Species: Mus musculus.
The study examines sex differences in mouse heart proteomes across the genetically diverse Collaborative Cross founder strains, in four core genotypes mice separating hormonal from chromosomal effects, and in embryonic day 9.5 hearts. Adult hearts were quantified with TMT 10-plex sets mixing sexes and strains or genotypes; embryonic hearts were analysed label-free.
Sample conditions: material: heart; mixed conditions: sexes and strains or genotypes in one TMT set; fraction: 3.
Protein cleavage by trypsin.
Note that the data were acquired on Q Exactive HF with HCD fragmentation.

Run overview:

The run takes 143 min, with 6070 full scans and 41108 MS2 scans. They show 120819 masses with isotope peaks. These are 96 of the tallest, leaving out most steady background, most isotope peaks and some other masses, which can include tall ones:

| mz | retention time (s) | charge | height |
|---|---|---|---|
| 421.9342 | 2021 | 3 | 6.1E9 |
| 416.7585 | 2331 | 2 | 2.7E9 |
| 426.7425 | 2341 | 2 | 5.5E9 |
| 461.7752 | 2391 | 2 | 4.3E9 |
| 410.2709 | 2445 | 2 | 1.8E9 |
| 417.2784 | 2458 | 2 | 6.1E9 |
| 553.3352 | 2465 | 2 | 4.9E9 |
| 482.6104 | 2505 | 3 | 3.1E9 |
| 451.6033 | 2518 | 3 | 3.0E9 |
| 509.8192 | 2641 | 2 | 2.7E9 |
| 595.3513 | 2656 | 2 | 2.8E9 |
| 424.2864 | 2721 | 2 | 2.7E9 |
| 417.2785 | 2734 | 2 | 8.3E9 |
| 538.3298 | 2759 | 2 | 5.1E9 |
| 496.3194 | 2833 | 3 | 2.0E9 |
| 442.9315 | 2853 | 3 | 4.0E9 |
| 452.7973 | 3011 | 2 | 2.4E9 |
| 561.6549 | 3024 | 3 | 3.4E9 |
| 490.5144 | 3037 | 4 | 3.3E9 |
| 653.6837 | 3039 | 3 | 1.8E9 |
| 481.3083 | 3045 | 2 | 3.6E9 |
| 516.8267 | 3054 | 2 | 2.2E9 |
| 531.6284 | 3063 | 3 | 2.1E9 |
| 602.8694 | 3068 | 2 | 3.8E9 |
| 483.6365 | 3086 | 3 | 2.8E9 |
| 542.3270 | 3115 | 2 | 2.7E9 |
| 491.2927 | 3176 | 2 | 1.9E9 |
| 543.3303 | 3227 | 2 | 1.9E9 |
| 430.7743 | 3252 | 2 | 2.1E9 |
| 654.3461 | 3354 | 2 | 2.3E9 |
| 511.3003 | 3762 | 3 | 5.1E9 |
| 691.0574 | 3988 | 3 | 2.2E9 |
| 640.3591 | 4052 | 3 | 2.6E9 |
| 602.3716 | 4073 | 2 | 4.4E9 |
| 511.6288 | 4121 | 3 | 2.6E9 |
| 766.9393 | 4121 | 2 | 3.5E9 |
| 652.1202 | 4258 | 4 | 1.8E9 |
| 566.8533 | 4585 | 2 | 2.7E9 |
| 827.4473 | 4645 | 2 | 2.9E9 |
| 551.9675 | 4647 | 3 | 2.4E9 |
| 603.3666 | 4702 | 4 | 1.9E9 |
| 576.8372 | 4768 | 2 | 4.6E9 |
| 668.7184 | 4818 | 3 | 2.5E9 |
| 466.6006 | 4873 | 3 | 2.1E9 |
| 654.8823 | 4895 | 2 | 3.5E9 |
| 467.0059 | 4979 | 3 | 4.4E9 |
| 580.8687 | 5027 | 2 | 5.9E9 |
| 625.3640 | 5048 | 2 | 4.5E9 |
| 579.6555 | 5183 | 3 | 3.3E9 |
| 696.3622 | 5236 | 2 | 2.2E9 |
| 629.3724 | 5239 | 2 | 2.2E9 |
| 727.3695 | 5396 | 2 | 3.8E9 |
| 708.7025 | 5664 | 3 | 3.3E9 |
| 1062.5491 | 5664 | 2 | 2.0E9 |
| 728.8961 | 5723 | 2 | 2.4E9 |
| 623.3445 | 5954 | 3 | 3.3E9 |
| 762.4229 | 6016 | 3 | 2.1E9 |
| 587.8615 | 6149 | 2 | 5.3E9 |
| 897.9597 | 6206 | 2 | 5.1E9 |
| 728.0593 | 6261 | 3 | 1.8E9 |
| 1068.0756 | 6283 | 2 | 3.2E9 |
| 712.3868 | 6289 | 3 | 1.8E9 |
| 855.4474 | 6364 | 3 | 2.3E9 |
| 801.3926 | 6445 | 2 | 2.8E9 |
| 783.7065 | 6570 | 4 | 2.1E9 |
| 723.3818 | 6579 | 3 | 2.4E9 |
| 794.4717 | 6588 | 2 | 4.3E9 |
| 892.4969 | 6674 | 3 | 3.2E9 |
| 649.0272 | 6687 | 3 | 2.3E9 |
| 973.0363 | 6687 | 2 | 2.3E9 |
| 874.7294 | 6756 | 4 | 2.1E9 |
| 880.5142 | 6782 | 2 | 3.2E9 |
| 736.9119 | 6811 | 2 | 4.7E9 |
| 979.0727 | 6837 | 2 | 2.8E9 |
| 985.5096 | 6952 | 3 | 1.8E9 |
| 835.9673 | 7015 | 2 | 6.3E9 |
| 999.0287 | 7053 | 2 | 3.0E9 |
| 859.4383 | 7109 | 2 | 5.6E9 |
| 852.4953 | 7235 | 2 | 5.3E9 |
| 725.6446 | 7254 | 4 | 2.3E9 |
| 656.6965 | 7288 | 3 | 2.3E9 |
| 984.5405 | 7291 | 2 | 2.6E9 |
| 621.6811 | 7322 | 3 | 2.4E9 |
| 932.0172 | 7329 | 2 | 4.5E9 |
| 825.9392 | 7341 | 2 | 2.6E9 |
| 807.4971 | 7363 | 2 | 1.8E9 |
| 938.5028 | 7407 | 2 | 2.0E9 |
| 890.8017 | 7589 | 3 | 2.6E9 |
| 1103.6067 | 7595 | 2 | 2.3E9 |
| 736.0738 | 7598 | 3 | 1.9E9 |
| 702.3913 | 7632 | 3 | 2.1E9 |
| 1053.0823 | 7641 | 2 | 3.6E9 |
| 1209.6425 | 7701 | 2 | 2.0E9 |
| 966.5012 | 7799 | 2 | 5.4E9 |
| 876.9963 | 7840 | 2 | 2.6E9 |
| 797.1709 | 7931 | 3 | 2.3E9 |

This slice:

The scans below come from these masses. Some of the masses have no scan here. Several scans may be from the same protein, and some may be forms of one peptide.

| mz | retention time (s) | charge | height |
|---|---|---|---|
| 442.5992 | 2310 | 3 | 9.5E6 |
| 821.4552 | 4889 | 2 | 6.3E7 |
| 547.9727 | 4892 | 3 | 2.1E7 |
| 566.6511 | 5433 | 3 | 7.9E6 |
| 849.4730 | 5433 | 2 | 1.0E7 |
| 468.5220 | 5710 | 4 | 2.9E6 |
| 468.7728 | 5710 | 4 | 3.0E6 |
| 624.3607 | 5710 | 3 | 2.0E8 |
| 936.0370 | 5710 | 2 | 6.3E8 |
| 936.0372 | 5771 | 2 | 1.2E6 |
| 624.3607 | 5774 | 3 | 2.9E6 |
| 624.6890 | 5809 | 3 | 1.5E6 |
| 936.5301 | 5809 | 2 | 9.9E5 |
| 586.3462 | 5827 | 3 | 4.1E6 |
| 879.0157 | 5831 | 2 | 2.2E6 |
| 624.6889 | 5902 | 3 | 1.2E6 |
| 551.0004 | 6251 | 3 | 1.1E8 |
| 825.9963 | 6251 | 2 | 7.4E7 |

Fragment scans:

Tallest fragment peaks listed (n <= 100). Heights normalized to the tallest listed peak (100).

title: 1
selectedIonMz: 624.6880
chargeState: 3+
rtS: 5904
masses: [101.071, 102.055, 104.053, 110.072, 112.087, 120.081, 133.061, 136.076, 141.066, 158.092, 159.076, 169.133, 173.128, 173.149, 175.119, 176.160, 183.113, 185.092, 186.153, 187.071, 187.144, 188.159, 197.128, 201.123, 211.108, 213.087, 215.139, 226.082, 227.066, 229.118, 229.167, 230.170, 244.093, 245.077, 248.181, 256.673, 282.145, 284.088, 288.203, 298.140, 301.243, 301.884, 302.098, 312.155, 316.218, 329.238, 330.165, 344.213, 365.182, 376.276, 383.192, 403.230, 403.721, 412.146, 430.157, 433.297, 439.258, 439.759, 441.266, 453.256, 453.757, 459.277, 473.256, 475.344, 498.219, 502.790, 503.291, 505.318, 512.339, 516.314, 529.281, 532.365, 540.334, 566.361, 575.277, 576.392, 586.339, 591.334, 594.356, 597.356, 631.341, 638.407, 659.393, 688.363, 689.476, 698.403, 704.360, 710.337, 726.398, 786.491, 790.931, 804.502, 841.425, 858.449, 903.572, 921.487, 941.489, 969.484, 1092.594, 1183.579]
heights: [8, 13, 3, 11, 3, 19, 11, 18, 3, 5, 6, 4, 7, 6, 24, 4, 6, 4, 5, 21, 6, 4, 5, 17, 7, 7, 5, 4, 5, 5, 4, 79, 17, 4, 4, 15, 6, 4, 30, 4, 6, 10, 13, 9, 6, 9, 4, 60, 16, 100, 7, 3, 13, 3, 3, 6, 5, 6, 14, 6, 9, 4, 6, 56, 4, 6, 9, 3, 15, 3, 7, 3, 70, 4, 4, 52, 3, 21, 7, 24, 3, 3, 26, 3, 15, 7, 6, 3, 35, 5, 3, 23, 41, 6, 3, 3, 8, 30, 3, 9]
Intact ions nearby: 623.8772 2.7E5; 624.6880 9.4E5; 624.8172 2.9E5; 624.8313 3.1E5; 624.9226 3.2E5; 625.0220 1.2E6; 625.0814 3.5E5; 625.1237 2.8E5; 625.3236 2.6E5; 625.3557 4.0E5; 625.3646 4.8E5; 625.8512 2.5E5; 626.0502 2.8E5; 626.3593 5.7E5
Leading candidate: (+229.16)-NPVGEDQVN(+0.98)LTVK(+229.16)
How sure: secure
Source protein: Myosin-binding protein C, cardiac-type (Mybpc3, O70468)
Peak annotations: imm. Q (101.071) | imm. E (102.055) | int GE-CO (159.076) | int PV-CO (169.133) | int TV-CO (173.128) | int TV-H2O (183.113) | int GE (187.071) | int LT-CO (187.144) | int PV (197.128) | int TV (201.123) | int LT (215.139) | int ED-H2O (227.066) | int N(+0.98)L (229.118) | whole tag (230.170) | int DQ (244.093) | int ED (245.077) | int GED-H2O (284.088) | int GED (302.098) | int N(+0.98)LT-H2O (312.155) | a1+ (316.218) | int N(+0.98)LT (330.165) | b1+ (344.213) | y1+ (376.276) | int PVGE (383.192) | int GEDQ (430.157) | b2+ (441.266) | y2+ (475.344) | int PVGED (498.219) | a3+ (512.339) | y7++ (516.314) | b3+ (540.334) | y3+ (576.392) | b4+ (597.356) | y4+ (689.476) | a5+ (698.403) | b5+ (726.398) | y5-H2O+ (786.491) | y5+ (804.502) | b6+ (841.425) | y6+ (903.572) | a7+ (941.489) | b7+ (969.484) | b9+ (1183.579)

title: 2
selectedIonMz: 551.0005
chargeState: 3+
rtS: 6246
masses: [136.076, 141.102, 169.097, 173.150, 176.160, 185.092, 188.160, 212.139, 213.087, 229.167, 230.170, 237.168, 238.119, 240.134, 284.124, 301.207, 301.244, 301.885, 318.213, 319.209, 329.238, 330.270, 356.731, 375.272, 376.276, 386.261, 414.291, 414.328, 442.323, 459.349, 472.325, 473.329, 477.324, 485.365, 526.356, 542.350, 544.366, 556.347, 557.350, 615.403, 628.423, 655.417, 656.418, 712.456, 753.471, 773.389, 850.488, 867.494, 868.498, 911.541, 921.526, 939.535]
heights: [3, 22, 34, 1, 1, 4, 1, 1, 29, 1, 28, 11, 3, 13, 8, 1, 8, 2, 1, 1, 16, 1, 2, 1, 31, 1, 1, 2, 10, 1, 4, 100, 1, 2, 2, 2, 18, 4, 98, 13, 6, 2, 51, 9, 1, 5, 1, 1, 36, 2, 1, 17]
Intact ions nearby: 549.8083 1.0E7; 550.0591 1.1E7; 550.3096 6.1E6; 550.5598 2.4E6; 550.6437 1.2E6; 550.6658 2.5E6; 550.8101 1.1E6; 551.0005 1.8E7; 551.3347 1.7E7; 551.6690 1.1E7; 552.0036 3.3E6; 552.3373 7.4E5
Leading candidate: (+229.16)-VIDVPDAPAAPK(+229.16)
How sure: secure
Source protein: Myosin-binding protein C, cardiac-type (Mybpc3, O70468)
Peak annotations: int AP-CO (141.102) | int AP (169.097) | int PD-CO (185.092) | int PD (213.087) | whole tag (230.170) | y2++ (237.168) | int APA (240.134) | int PDA (284.124) | a1+ (301.244) | b1+ (329.238) | y5++ (356.731) | y1+ (376.276) | a2+ (414.328) | b2+ (442.323) | y2+ (473.329) | y3-H2O+ (526.356) | y3+ (544.366) | b3+ (557.350) | y4+ (615.403) | a4+ (628.423) | b4+ (656.418) | y5+ (712.456) | b5+ (753.471) | b6-H2O+ (850.488) | b6+ (868.498) | a7+ (911.541) | b7-H2O+ (921.526) | b7+ (939.535)

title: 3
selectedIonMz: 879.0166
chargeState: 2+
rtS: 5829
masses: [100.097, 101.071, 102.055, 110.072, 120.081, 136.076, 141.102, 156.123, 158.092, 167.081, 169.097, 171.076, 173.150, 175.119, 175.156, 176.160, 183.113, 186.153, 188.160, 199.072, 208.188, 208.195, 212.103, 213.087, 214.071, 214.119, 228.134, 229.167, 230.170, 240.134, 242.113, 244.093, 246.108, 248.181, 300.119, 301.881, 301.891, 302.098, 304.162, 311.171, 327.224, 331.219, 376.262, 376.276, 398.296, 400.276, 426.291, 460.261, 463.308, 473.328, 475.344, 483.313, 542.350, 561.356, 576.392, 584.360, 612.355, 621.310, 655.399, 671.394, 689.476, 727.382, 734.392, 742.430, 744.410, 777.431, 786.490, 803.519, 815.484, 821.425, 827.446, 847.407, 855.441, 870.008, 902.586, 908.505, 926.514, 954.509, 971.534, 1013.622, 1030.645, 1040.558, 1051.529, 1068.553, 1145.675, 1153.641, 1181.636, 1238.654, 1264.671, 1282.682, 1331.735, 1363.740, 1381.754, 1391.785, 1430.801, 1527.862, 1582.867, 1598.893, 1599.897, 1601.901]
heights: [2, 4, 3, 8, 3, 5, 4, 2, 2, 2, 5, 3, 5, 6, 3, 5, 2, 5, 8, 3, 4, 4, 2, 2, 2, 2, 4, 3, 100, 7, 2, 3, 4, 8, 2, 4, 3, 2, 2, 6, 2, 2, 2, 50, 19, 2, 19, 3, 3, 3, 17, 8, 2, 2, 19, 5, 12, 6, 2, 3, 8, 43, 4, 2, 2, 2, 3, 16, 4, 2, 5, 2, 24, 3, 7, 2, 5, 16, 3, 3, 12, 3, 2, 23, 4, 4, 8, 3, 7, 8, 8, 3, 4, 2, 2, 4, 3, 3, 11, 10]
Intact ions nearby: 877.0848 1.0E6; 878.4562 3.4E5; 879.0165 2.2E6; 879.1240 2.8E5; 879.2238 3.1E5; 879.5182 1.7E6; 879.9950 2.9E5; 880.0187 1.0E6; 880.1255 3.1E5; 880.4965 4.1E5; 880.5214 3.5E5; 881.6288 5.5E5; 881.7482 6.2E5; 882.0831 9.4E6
Relative to scan 1, this peptide measures about 115.02 Da lighter. Recurring here: scan 1's y1+, y2+, y3+ and y4+. Shifted by that mass: scan 1's b9+ to 1068.553 (b8+ here).
Leading candidate: (+229.16)-PVGEDQVNLTVK(+229.16)
How sure: secure
Source protein: Myosin-binding protein C, cardiac-type (Mybpc3, O70468)
Peak annotations: imm. Q (101.071) | imm. E (102.055) | int VN (214.119) | int QV (228.134) | whole tag (230.170) | int DQ (244.093) | int GED (302.098) | b1+ (327.224) | y1+ (376.276) | a2+ (398.296) | b2+ (426.291) | y2+ (475.344) | b3+ (483.313) | y3+ (576.392) | a4+ (584.360) | b4+ (612.355) | y4+ (689.476) | b5+ (727.382) | y5-NH3+ (786.490) | y5+ (803.519) | a6+ (827.446) | b6+ (855.441) | precursor-H2O++ (870.008) | y6+ (902.586) | a7+ (926.514) | b7+ (954.509) | y7-NH3+ (1013.622) | y7+ (1030.645) | a8+ (1040.558) | b8-NH3+ (1051.529) | b8+ (1068.553) | y8+ (1145.675) | a9+ (1153.641) | b9+ (1181.636) | b10-H2O+ (1264.671) | b10+ (1282.682) | y10+ (1331.735) | b11-H2O+ (1363.740) | b11+ (1381.754) | y11+ (1430.801)

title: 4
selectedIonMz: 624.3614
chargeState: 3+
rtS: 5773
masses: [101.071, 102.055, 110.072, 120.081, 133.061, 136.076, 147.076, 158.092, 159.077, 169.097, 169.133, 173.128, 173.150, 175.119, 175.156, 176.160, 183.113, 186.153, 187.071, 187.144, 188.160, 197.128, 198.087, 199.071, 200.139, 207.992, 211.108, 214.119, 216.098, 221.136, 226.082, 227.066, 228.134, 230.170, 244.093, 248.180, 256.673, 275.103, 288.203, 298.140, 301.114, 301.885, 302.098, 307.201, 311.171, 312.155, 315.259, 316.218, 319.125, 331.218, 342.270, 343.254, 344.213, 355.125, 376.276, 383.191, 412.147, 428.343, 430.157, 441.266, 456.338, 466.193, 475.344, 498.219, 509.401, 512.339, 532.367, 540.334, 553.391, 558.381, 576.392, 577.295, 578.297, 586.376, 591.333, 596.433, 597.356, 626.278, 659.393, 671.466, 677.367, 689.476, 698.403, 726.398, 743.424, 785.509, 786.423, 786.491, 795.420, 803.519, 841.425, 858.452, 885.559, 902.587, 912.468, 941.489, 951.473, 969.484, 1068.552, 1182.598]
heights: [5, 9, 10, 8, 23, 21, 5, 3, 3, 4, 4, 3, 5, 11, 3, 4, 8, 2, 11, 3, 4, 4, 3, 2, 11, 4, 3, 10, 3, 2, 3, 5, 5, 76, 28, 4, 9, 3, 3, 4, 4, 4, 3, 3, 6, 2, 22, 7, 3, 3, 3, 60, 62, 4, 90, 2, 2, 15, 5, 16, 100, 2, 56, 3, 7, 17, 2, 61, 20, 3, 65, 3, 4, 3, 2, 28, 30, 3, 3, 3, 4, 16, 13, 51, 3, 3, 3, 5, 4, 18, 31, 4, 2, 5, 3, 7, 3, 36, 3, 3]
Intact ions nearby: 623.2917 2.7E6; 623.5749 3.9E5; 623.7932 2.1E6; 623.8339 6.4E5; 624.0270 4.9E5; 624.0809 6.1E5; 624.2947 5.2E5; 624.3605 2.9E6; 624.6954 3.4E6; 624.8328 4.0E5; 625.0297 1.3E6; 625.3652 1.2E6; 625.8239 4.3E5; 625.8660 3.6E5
Compared with scan 1, this peptide measures about 0.98 Da lighter. Shared peaks include that scan's b4+, b5+, b6+, b7+, y1+, y2+, y3+ and y4+. Shifted by that mass: scan 1's b9+ to 1182.598, y5+ to 803.519, y6+ to 902.587.
Leading candidate: (+229.16)-NPVGEDQVNLTVK(+229.16)
How sure: secure
Source protein: Myosin-binding protein C, cardiac-type (Mybpc3, O70468)
Peak annotations: imm. Q (101.071) | imm. E (102.055) | int GE-CO (159.077) | int PV-CO (169.133) | int GE (187.071) | int PV (197.128) | int QV-CO (200.139) | int VN (214.119) | int DQ-CO (216.098) | int QV (228.134) | whole tag (230.170) | int DQ (244.093) | int GED (302.098) | a1+ (316.218) | b1+ (344.213) | y1+ (376.276) | int PVGE (383.191) | int GEDQ (430.157) | b2+ (441.266) | y2+ (475.344) | int PVGED (498.219) | a3+ (512.339) | b3+ (540.334) | y3-H2O+ (558.381) | y3+ (576.392) | b4+ (597.356) | int PVGEDQ (626.278) | y4-H2O+ (671.466) | y4+ (689.476) | a5+ (698.403) | b5+ (726.398) | y5-H2O+ (785.509) | y5-NH3+ (786.491) | y5+ (803.519) | b6+ (841.425) | y6-NH3+ (885.559) | y6+ (902.587) | a7+ (941.489) | b7-H2O+ (951.473) | b7+ (969.484) | b8+ (1068.552) | b9+ (1182.598)

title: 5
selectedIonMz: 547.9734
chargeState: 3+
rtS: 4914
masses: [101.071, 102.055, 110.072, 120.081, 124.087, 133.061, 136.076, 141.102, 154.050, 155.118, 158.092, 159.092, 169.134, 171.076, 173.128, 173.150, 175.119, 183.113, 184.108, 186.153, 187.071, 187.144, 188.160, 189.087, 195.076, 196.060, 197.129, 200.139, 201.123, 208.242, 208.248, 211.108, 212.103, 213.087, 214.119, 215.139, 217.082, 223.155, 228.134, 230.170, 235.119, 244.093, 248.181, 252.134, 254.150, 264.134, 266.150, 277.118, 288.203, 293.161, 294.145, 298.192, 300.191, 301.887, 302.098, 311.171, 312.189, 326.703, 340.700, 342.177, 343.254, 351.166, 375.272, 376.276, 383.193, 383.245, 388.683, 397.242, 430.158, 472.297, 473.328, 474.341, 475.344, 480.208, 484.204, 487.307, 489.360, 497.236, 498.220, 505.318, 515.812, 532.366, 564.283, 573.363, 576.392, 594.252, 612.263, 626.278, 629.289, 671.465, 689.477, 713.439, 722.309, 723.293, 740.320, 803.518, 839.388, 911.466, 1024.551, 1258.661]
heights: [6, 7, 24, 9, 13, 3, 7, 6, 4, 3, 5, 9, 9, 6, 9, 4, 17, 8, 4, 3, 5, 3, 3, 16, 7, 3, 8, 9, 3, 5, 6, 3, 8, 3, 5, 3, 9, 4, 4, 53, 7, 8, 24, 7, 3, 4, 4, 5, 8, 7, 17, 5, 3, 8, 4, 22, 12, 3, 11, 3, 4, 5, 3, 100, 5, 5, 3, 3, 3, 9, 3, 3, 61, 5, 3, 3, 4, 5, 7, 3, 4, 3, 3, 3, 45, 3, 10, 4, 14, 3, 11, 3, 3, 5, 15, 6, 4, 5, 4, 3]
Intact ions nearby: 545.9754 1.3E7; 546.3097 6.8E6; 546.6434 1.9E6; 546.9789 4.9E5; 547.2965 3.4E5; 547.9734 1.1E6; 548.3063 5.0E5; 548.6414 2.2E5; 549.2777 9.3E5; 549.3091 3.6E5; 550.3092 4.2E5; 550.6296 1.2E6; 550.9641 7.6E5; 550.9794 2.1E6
Against scan 4, this peptide measures about 229.16 Da lighter. Shared peaks include that scan's y1+, y2+, y3+, y4+ and y5+. Moved by the same mass: that scan's b2+ to 212.103, b3+ to 311.171, b5+ to 497.236, b6+ to 612.263, b7+ to 740.320.
Leading candidate: NPVGEDQVNLTVK(+229.16)
How sure: secure
Source protein: Myosin-binding protein C, cardiac-type (Mybpc3, O70468)
Peak annotations: imm. Q (101.071) | imm. E (102.055) | int PV-CO (169.134) | int TV-CO (173.128) | int TV-H2O (183.113) | a2+ (184.108) | int GE (187.071) | int LT-CO (187.144) | b2-NH3+ (195.076) | int PV (197.129) | int QV-CO (200.139) | int TV (201.123) | b2+ (212.103) | int VN (214.119) | int LT (215.139) | int QV (228.134) | whole tag (230.170) | int DQ (244.093) | int PVG (254.150) | b3-H2O+ (293.161) | b3-NH3+ (294.145) | int GED (302.098) | b3+ (311.171) | int QVN (342.177) | b4-NH3+ (351.166) | y1+ (376.276) | int PVGE (383.193) | int GEDQ (430.158) | y2+ (475.344) | b5-NH3+ (480.208) | b5+ (497.236) | int PVGED (498.220) | y3+ (576.392) | b6-H2O+ (594.252) | b6+ (612.263) | int PVGEDQ (626.278) | y4-H2O+ (671.465) | y4+ (689.477) | b7-H2O+ (722.309) | b7-NH3+ (723.293) | b7+ (740.320) | y5+ (803.518) | b8+ (839.388)

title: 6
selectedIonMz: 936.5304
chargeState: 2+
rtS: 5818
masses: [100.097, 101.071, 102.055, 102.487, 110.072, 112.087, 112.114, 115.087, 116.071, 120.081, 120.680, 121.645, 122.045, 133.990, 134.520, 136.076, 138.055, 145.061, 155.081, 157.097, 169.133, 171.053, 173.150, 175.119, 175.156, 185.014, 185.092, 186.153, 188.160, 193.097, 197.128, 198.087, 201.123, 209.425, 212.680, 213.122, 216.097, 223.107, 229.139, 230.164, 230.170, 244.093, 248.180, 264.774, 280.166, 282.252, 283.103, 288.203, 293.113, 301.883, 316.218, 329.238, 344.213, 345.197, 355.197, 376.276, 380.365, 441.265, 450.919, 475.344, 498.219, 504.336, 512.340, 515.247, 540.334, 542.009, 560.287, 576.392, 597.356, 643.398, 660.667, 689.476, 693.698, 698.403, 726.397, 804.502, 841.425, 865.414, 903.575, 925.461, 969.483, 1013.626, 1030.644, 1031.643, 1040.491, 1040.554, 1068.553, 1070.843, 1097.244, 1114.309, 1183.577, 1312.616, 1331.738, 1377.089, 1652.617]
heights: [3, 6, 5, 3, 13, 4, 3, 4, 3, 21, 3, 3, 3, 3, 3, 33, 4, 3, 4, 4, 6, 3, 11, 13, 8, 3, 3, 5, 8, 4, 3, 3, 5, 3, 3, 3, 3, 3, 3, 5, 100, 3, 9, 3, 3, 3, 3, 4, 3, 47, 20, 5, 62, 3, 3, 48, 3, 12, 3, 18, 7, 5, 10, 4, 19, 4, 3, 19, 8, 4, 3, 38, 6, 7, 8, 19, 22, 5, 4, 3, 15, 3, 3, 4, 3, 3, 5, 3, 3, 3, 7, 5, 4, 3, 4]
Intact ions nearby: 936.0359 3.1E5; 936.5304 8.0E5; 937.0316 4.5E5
Same neutral mass as scan 1, at another charge. Recurring here: that scan's b7+, b9+, y1+, y2+, y3+, y4+, y5+ and y6+.
Leading candidate: (+229.16)-NPVGEDQVN(+0.98)LTVK(+229.16)
How sure: secure
Source protein: Myosin-binding protein C, cardiac-type (Mybpc3, O70468)
Peak annotations: imm. Q (101.071) | imm. E (102.055) | int VG (157.097) | int PV-CO (169.133) | int PV (197.128) | int TV (201.123) | int DQ-CO (216.097) | whole tag (230.170) | int DQ (244.093) | a1+ (316.218) | b1+ (344.213) | y1+ (376.276) | b2+ (441.265) | y2+ (475.344) | int PVGED (498.219) | a3+ (512.340) | b3+ (540.334) | y3+ (576.392) | b4+ (597.356) | y4+ (689.476) | a5+ (698.403) | b5+ (726.397) | y5+ (804.502) | b6+ (841.425) | y6+ (903.575) | b7+ (969.483) | y7-H2O+ (1013.626) | a8+ (1040.554) | b8+ (1068.553) | b9+ (1183.577)

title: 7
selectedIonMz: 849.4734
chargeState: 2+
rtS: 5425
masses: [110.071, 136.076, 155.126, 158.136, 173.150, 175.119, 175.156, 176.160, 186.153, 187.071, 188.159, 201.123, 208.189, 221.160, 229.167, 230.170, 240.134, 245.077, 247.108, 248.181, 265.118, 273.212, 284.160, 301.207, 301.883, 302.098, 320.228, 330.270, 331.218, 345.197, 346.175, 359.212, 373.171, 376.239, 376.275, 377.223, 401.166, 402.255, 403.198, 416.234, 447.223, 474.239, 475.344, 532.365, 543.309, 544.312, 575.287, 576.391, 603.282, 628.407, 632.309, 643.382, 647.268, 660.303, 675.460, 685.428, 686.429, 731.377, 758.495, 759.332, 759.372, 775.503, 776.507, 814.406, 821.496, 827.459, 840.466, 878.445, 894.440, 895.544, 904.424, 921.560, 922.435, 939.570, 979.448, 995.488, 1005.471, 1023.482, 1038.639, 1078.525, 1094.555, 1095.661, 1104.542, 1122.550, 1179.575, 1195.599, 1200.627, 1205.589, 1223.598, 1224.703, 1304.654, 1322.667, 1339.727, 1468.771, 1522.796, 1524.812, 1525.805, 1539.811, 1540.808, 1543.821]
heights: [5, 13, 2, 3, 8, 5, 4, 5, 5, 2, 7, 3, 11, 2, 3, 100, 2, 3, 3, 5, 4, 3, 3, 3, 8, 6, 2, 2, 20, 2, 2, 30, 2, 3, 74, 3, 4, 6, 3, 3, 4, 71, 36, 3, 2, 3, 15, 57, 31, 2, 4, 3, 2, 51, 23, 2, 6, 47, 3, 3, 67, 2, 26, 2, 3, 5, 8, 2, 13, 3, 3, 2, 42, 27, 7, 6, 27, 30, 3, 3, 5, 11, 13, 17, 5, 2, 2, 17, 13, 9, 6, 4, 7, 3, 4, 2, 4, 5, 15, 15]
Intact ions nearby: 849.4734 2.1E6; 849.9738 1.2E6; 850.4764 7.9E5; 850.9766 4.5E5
Leading candidate: (+229.16)-EDEGVYTVTVK(+229.16)
How sure: secure
Source protein: Myosin-binding protein C, cardiac-type (Mybpc3, O70468)
Peak annotations: imm. Y (136.076) | int EG (187.071) | int TV (201.123) | whole tag (230.170) | int DE (245.077) | int YT-H2O (247.108) | int YT (265.118) | int DEG (302.098) | a1+ (331.218) | b1+ (359.212) | y1+ (376.275) | int DEGV (401.166) | b2+ (474.239) | y2+ (475.344) | a3+ (575.287) | y3+ (576.391) | b3+ (603.282) | a4+ (632.309) | b4+ (660.303) | y4+ (675.460) | a5+ (731.377) | y5-H2O+ (758.495) | b5+ (759.372) | y5+ (776.507) | precursor-H2O++ (840.466) | a6+ (894.440) | b6-H2O+ (904.424) | y6-H2O+ (921.560) | b6+ (922.435) | y6+ (939.570) | a7+ (995.488) | b7-H2O+ (1005.471) | b7+ (1023.482) | y7+ (1038.639) | a8+ (1094.555) | y8+ (1095.661) | b8-H2O+ (1104.542) | b8+ (1122.550) | a9+ (1195.599) | b9-H2O+ (1205.589) | b9+ (1223.598) | y9+ (1224.703) | b10-H2O+ (1304.654) | b10+ (1322.667) | y10+ (1339.727)

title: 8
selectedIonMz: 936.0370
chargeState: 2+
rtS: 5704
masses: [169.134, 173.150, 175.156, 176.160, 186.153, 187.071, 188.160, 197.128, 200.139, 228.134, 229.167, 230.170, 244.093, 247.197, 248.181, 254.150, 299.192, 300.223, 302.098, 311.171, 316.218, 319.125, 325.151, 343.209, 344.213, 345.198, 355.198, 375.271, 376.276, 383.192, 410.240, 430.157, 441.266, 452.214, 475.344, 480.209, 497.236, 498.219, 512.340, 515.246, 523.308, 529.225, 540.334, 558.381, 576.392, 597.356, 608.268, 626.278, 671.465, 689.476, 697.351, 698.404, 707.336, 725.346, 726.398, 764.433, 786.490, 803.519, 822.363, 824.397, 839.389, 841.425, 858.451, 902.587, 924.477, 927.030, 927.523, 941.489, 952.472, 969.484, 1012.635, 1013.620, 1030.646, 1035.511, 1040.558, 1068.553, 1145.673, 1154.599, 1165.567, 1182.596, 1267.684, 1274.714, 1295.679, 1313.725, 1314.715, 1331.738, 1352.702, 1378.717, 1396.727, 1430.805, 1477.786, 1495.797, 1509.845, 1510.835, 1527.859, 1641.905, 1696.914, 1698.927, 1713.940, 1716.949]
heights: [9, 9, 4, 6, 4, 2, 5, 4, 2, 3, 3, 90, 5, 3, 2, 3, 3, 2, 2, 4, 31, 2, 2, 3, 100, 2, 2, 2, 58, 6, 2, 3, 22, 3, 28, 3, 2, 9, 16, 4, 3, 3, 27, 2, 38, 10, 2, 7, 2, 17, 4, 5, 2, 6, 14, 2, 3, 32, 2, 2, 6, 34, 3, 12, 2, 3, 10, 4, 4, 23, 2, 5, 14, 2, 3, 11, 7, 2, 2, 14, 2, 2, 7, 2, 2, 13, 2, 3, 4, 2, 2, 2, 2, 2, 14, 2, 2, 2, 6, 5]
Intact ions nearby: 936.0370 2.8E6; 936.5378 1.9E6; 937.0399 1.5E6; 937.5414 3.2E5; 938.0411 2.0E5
The same neutral mass as scan 4, at another charge. The peaks in common include scan 4's b8+, b9+, y1+, y2+, y3+, y4+, y5+ and y6+.
Leading candidate: (+229.16)-NPVGEDQVNLTVK(+229.16)
How sure: secure
Source protein: Myosin-binding protein C, cardiac-type (Mybpc3, O70468)
Peak annotations: int PV-CO (169.134) | int GE (187.071) | int PV (197.128) | int QV-CO (200.139) | int QV (228.134) | whole tag (230.170) | int DQ (244.093) | int PVG (254.150) | int GED (302.098) | a1+ (316.218) | b1+ (344.213) | y1+ (376.276) | int PVGE (383.192) | int GEDQ (430.157) | b2+ (441.266) | y2+ (475.344) | int PVGED (498.219) | a3+ (512.340) | b3-NH3+ (523.308) | b3+ (540.334) | y3-H2O+ (558.381) | y3+ (576.392) | b4+ (597.356) | int PVGEDQ (626.278) | y4-H2O+ (671.465) | y4+ (689.476) | a5+ (698.404) | b5+ (726.398) | y12++ (764.433) | y5-NH3+ (786.490) | y5+ (803.519) | b6-NH3+ (824.397) | b6+ (841.425) | y6+ (902.587) | precursor-H2O++ (927.030) | precursor-NH3++ (927.523) | a7+ (941.489) | b7+ (969.484) | y7-H2O+ (1012.635) | y7-NH3+ (1013.620) | y7+ (1030.646) | a8+ (1040.558) | b8+ (1068.553) | y8+ (1145.673) | a9+ (1154.599) | b9-NH3+ (1165.567) | b9+ (1182.596) | a10+ (1267.684) | y9+ (1274.714) | b10+ (1295.679) | y10-H2O+ (1313.725) | y10-NH3+ (1314.715) | y10+ (1331.738) | b11-H2O+ (1378.717) | b11+ (1396.727) | y11+ (1430.805) | b12-H2O+ (1477.786) | b12+ (1495.797) | y12-H2O+ (1509.845) | y12-NH3+ (1510.835) | y12+ (1527.859)

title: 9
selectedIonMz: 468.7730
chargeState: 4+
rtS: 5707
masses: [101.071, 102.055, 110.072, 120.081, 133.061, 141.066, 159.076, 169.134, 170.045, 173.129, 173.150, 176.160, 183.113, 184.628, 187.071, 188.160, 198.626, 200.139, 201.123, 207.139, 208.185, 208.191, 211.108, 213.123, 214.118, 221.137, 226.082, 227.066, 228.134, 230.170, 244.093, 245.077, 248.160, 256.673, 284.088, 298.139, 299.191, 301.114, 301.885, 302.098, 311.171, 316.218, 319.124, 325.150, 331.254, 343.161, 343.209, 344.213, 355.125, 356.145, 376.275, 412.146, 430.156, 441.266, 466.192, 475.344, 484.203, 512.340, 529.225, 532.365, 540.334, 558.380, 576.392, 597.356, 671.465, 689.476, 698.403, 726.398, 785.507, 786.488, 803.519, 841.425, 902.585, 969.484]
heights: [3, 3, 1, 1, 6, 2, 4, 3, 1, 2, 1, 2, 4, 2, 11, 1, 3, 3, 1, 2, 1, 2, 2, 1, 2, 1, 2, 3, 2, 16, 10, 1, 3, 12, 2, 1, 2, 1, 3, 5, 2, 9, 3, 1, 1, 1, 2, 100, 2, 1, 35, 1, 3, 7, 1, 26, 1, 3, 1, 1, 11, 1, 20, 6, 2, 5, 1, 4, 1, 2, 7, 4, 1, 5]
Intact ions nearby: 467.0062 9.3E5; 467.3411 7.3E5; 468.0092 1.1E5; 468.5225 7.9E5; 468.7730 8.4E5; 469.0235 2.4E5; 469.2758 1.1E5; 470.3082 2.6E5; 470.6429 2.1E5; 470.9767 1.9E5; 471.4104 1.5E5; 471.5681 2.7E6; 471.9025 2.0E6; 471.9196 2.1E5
Leading candidate: (+229.16)-NPVGEDQVNLTVK(+229.16) selected as M+1
How sure: secure
Source protein: Myosin-binding protein C, cardiac-type (Mybpc3, O70468)
Peak annotations: imm. Q (101.071) | imm. E (102.055) | int GE-CO (159.076) | int TV-CO (173.129) | int TV-H2O (183.113) | int GE (187.071) | int QV-CO (200.139) | int TV (201.123) | int VN (214.118) | int ED-H2O (227.066) | int QV (228.134) | whole tag (230.170) | int DQ (244.093) | int ED (245.077) | int GED-H2O (284.088) | int GED (302.098) | a1+ (316.218) | int DQV (343.161) | b1+ (344.213) | y1+ (376.275) | int GEDQ (430.156) | b2+ (441.266) | y2+ (475.344) | a3+ (512.340) | b3+ (540.334) | y3-H2O+ (558.380) | y3+ (576.392) | b4+ (597.356) | y4-H2O+ (671.465) | y4+ (689.476) | a5+ (698.403) | b5+ (726.398) | y5-H2O+ (785.507) | y5-NH3+ (786.488) | y5+ (803.519) | b6+ (841.425) | y6+ (902.585) | b7+ (969.484)

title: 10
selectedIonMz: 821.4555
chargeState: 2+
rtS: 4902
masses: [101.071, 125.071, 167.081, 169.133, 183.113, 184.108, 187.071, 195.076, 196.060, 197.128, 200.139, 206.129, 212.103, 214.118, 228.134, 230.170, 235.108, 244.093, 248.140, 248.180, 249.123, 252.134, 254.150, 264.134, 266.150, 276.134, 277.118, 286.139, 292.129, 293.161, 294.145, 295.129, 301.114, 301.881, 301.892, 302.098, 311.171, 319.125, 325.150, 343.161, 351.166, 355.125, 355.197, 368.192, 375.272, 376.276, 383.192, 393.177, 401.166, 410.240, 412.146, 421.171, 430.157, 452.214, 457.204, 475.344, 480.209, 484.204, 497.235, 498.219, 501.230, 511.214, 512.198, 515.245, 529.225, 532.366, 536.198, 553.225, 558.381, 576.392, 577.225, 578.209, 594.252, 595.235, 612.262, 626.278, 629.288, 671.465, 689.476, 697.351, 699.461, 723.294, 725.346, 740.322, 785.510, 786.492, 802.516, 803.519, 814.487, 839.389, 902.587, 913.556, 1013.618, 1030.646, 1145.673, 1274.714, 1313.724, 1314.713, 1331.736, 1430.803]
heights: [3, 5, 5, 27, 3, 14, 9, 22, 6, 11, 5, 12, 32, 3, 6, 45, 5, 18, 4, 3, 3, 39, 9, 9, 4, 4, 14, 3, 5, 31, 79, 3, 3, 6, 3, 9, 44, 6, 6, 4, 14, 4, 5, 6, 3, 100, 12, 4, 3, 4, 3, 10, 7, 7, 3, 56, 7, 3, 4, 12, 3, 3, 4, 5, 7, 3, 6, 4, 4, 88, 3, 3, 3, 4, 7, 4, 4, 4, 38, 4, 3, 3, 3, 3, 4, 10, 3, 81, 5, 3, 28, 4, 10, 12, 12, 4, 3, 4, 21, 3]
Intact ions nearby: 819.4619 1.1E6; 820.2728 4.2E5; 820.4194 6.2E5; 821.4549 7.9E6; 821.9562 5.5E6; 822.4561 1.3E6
The same neutral mass as scan 5, in a different charge state and at about the same time. Recurring here: scan 5's b6+, b7+, b8+, y1+, y2+, y3+, y4+ and y5+.
Leading candidate: NPVGEDQVNLTVK(+229.16)
How sure: secure
Source protein: Myosin-binding protein C, cardiac-type (Mybpc3, O70468)
Peak annotations: imm. Q (101.071) | int PV-CO (169.133) | a2+ (184.108) | int GE (187.071) | b2-NH3+ (195.076) | int PV (197.128) | int QV-CO (200.139) | b2+ (212.103) | int VN (214.118) | int QV (228.134) | whole tag (230.170) | int DQ (244.093) | int PVG (254.150) | int VGE (286.139) | b3-H2O+ (293.161) | b3-NH3+ (294.145) | int GED (302.098) | b3+ (311.171) | int DQV (343.161) | b4-NH3+ (351.166) | b4+ (368.192) | y1+ (376.276) | int PVGE (383.192) | int VGED (401.166) | int GEDQ (430.157) | int DQVN (457.204) | y2+ (475.344) | b5-NH3+ (480.209) | b5+ (497.235) | int PVGED (498.219) | y3-H2O+ (558.381) | y3+ (576.392) | b6-H2O+ (594.252) | b6-NH3+ (595.235) | b6+ (612.262) | int PVGEDQ (626.278) | y4-H2O+ (671.465) | y4+ (689.476) | b7-NH3+ (723.294) | b7+ (740.322) | y5-H2O+ (785.510) | y5-NH3+ (786.492) | y5+ (803.519) | b8+ (839.389) | y6+ (902.587) | y7-NH3+ (1013.618) | y7+ (1030.646) | y8+ (1145.673) | y9+ (1274.714) | y10-H2O+ (1313.724) | y10-NH3+ (1314.713) | y10+ (1331.736) | y11+ (1430.803)

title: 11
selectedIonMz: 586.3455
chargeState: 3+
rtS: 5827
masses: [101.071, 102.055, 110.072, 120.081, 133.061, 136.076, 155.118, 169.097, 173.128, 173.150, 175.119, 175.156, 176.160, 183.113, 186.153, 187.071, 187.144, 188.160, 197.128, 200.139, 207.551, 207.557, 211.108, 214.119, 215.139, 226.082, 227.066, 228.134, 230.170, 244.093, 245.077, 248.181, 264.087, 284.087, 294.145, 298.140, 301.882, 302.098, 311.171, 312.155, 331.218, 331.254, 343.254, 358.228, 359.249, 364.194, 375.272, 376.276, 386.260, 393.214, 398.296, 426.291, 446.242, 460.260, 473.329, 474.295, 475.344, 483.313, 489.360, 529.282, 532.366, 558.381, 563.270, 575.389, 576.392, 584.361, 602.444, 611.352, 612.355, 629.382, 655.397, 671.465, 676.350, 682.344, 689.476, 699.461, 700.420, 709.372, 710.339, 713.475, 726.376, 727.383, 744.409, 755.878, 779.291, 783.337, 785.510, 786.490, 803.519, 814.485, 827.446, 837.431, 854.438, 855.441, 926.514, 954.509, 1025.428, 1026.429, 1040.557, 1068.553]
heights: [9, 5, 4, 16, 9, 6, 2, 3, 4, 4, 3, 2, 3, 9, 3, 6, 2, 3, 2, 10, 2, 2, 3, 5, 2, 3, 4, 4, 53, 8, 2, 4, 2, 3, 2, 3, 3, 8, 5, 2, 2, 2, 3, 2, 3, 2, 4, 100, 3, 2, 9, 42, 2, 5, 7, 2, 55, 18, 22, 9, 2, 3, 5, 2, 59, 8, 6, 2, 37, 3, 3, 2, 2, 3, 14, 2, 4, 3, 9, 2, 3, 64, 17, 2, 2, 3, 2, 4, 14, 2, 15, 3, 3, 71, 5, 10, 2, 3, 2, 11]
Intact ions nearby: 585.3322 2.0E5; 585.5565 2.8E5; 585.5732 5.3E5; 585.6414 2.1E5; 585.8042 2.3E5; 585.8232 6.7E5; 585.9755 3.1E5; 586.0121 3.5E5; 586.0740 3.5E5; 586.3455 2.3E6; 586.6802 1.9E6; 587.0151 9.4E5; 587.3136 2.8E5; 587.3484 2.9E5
The same neutral mass as scan 3, at another charge and at about the same time. Recurring here: that scan's b6+, b7+, b8+, y1+, y2+, y3+, y4+ and y5+.
Leading candidate: (+229.16)-PVGEDQVNLTVK(+229.16)
How sure: secure
Source protein: Myosin-binding protein C, cardiac-type (Mybpc3, O70468)
Peak annotations: imm. Q (101.071) | imm. E (102.055) | int GE (187.071) | int LT-CO (187.144) | int LT-H2O (197.128) | int QV-CO (200.139) | int VN (214.119) | int LT (215.139) | int ED-H2O (227.066) | int QV (228.134) | whole tag (230.170) | int DQ (244.093) | int ED (245.077) | int GED-H2O (284.087) | int GED (302.098) | y1-NH3+ (359.249) | y1+ (376.276) | a2+ (398.296) | b2+ (426.291) | y2+ (475.344) | b3+ (483.313) | y3-H2O+ (558.381) | y3+ (576.392) | a4+ (584.361) | b4+ (612.355) | y4-H2O+ (671.465) | y4+ (689.476) | b5-H2O+ (709.372) | b5+ (727.383) | y5-H2O+ (785.510) | y5-NH3+ (786.490) | y5+ (803.519) | a6+ (827.446) | b6-H2O+ (837.431) | b6+ (855.441) | a7+ (926.514) | b7+ (954.509) | a8+ (1040.557) | b8+ (1068.553)

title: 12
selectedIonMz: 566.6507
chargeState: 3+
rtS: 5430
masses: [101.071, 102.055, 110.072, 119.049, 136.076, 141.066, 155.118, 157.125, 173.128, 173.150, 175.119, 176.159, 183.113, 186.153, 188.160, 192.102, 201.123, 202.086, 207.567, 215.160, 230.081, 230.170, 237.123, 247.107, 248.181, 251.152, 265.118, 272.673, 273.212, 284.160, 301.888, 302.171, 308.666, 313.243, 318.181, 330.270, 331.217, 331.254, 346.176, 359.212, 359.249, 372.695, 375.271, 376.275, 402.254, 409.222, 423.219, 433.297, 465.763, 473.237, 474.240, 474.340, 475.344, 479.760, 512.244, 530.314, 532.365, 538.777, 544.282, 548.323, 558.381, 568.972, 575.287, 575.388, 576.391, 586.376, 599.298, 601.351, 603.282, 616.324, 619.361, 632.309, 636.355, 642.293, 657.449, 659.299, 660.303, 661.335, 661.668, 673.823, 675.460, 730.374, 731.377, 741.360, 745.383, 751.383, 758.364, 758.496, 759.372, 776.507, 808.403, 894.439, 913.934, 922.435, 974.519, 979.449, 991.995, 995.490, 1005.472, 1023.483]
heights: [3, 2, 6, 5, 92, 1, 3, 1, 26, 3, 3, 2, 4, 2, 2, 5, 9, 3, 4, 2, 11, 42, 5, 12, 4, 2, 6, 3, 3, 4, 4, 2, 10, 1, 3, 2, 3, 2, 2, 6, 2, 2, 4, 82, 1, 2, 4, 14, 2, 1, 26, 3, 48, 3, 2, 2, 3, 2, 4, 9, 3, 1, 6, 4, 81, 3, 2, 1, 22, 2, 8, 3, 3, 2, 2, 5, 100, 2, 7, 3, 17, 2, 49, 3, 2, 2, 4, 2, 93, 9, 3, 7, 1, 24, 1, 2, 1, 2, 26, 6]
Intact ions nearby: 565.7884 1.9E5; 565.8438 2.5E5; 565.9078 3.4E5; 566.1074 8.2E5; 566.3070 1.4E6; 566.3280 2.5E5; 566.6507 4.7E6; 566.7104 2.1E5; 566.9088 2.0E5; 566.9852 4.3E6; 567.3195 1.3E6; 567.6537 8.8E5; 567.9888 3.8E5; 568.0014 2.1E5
Same neutral mass as scan 7, in a different charge state and at about the same time. The peaks in common include that scan's b5+, b6+, b7+, y1+, y2+, y3+, y4+ and y5+.
Leading candidate: (+229.16)-EDEGVYTVTVK(+229.16)
How sure: secure
Source protein: Myosin-binding protein C, cardiac-type (Mybpc3, O70468)
Peak annotations: imm. E (102.055) | imm. Y (136.076) | int TV-CO (173.128) | int TV-H2O (183.113) | int TV (201.123) | whole tag (230.170) | int YT-CO (237.123) | int YT-H2O (247.107) | int YT (265.118) | int TVT-H2O (284.160) | int TVT (302.171) | a1+ (331.217) | b1+ (359.212) | y1-NH3+ (359.249) | y1+ (376.275) | b2+ (474.240) | y2+ (475.344) | y3-H2O+ (558.381) | a3+ (575.287) | y3+ (576.391) | b3+ (603.282) | a4+ (632.309) | b4-H2O+ (642.293) | y4-H2O+ (657.449) | b4+ (660.303) | y4+ (675.460) | a5+ (731.377) | b5-H2O+ (741.360) | y5-H2O+ (758.496) | b5+ (759.372) | y5+ (776.507) | a6+ (894.439) | b6+ (922.435) | a7+ (995.490) | b7-H2O+ (1005.472) | b7+ (1023.483)

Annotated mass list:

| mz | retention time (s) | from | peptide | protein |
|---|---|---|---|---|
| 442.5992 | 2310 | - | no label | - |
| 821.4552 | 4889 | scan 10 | NPVGEDQVNLTVK(+229.16) | Mybpc3 |
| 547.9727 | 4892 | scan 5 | NPVGEDQVNLTVK(+229.16) | Mybpc3 |
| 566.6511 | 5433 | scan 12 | (+229.16)-EDEGVYTVTVK(+229.16) | Mybpc3 |
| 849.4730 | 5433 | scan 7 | (+229.16)-EDEGVYTVTVK(+229.16) | Mybpc3 |
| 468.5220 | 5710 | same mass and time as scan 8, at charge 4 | (+229.16)-NPVGEDQVNLTVK(+229.16) | Mybpc3 |
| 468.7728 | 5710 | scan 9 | (+229.16)-NPVGEDQVNLTVK(+229.16) selected as M+1 | Mybpc3 |
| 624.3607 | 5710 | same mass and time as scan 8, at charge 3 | (+229.16)-NPVGEDQVNLTVK(+229.16) | Mybpc3 |
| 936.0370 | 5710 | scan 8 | (+229.16)-NPVGEDQVNLTVK(+229.16) | Mybpc3 |
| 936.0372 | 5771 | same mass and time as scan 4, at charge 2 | (+229.16)-NPVGEDQVNLTVK(+229.16) | Mybpc3 |
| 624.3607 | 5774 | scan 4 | (+229.16)-NPVGEDQVNLTVK(+229.16) | Mybpc3 |
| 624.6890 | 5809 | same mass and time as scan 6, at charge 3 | (+229.16)-NPVGEDQVN(+0.98)LTVK(+229.16) | Mybpc3 |
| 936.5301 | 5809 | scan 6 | (+229.16)-NPVGEDQVN(+0.98)LTVK(+229.16) | Mybpc3 |
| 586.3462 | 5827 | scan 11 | (+229.16)-PVGEDQVNLTVK(+229.16) | Mybpc3 |
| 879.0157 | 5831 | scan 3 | (+229.16)-PVGEDQVNLTVK(+229.16) | Mybpc3 |
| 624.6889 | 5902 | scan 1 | (+229.16)-NPVGEDQVN(+0.98)LTVK(+229.16) | Mybpc3 |
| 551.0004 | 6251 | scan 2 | (+229.16)-VIDVPDAPAAPK(+229.16) | Mybpc3 |
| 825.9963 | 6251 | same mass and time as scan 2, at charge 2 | (+229.16)-VIDVPDAPAAPK(+229.16) | Mybpc3 |

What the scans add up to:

- Scans 1, 2, 3, 4, 5, 6, 7, 8, 9, 10, 11 and 12: 4 peptides of Myosin-binding protein C, cardiac-type (Mybpc3, O70468). These scans cover residues 740-775 of its 1270 residues.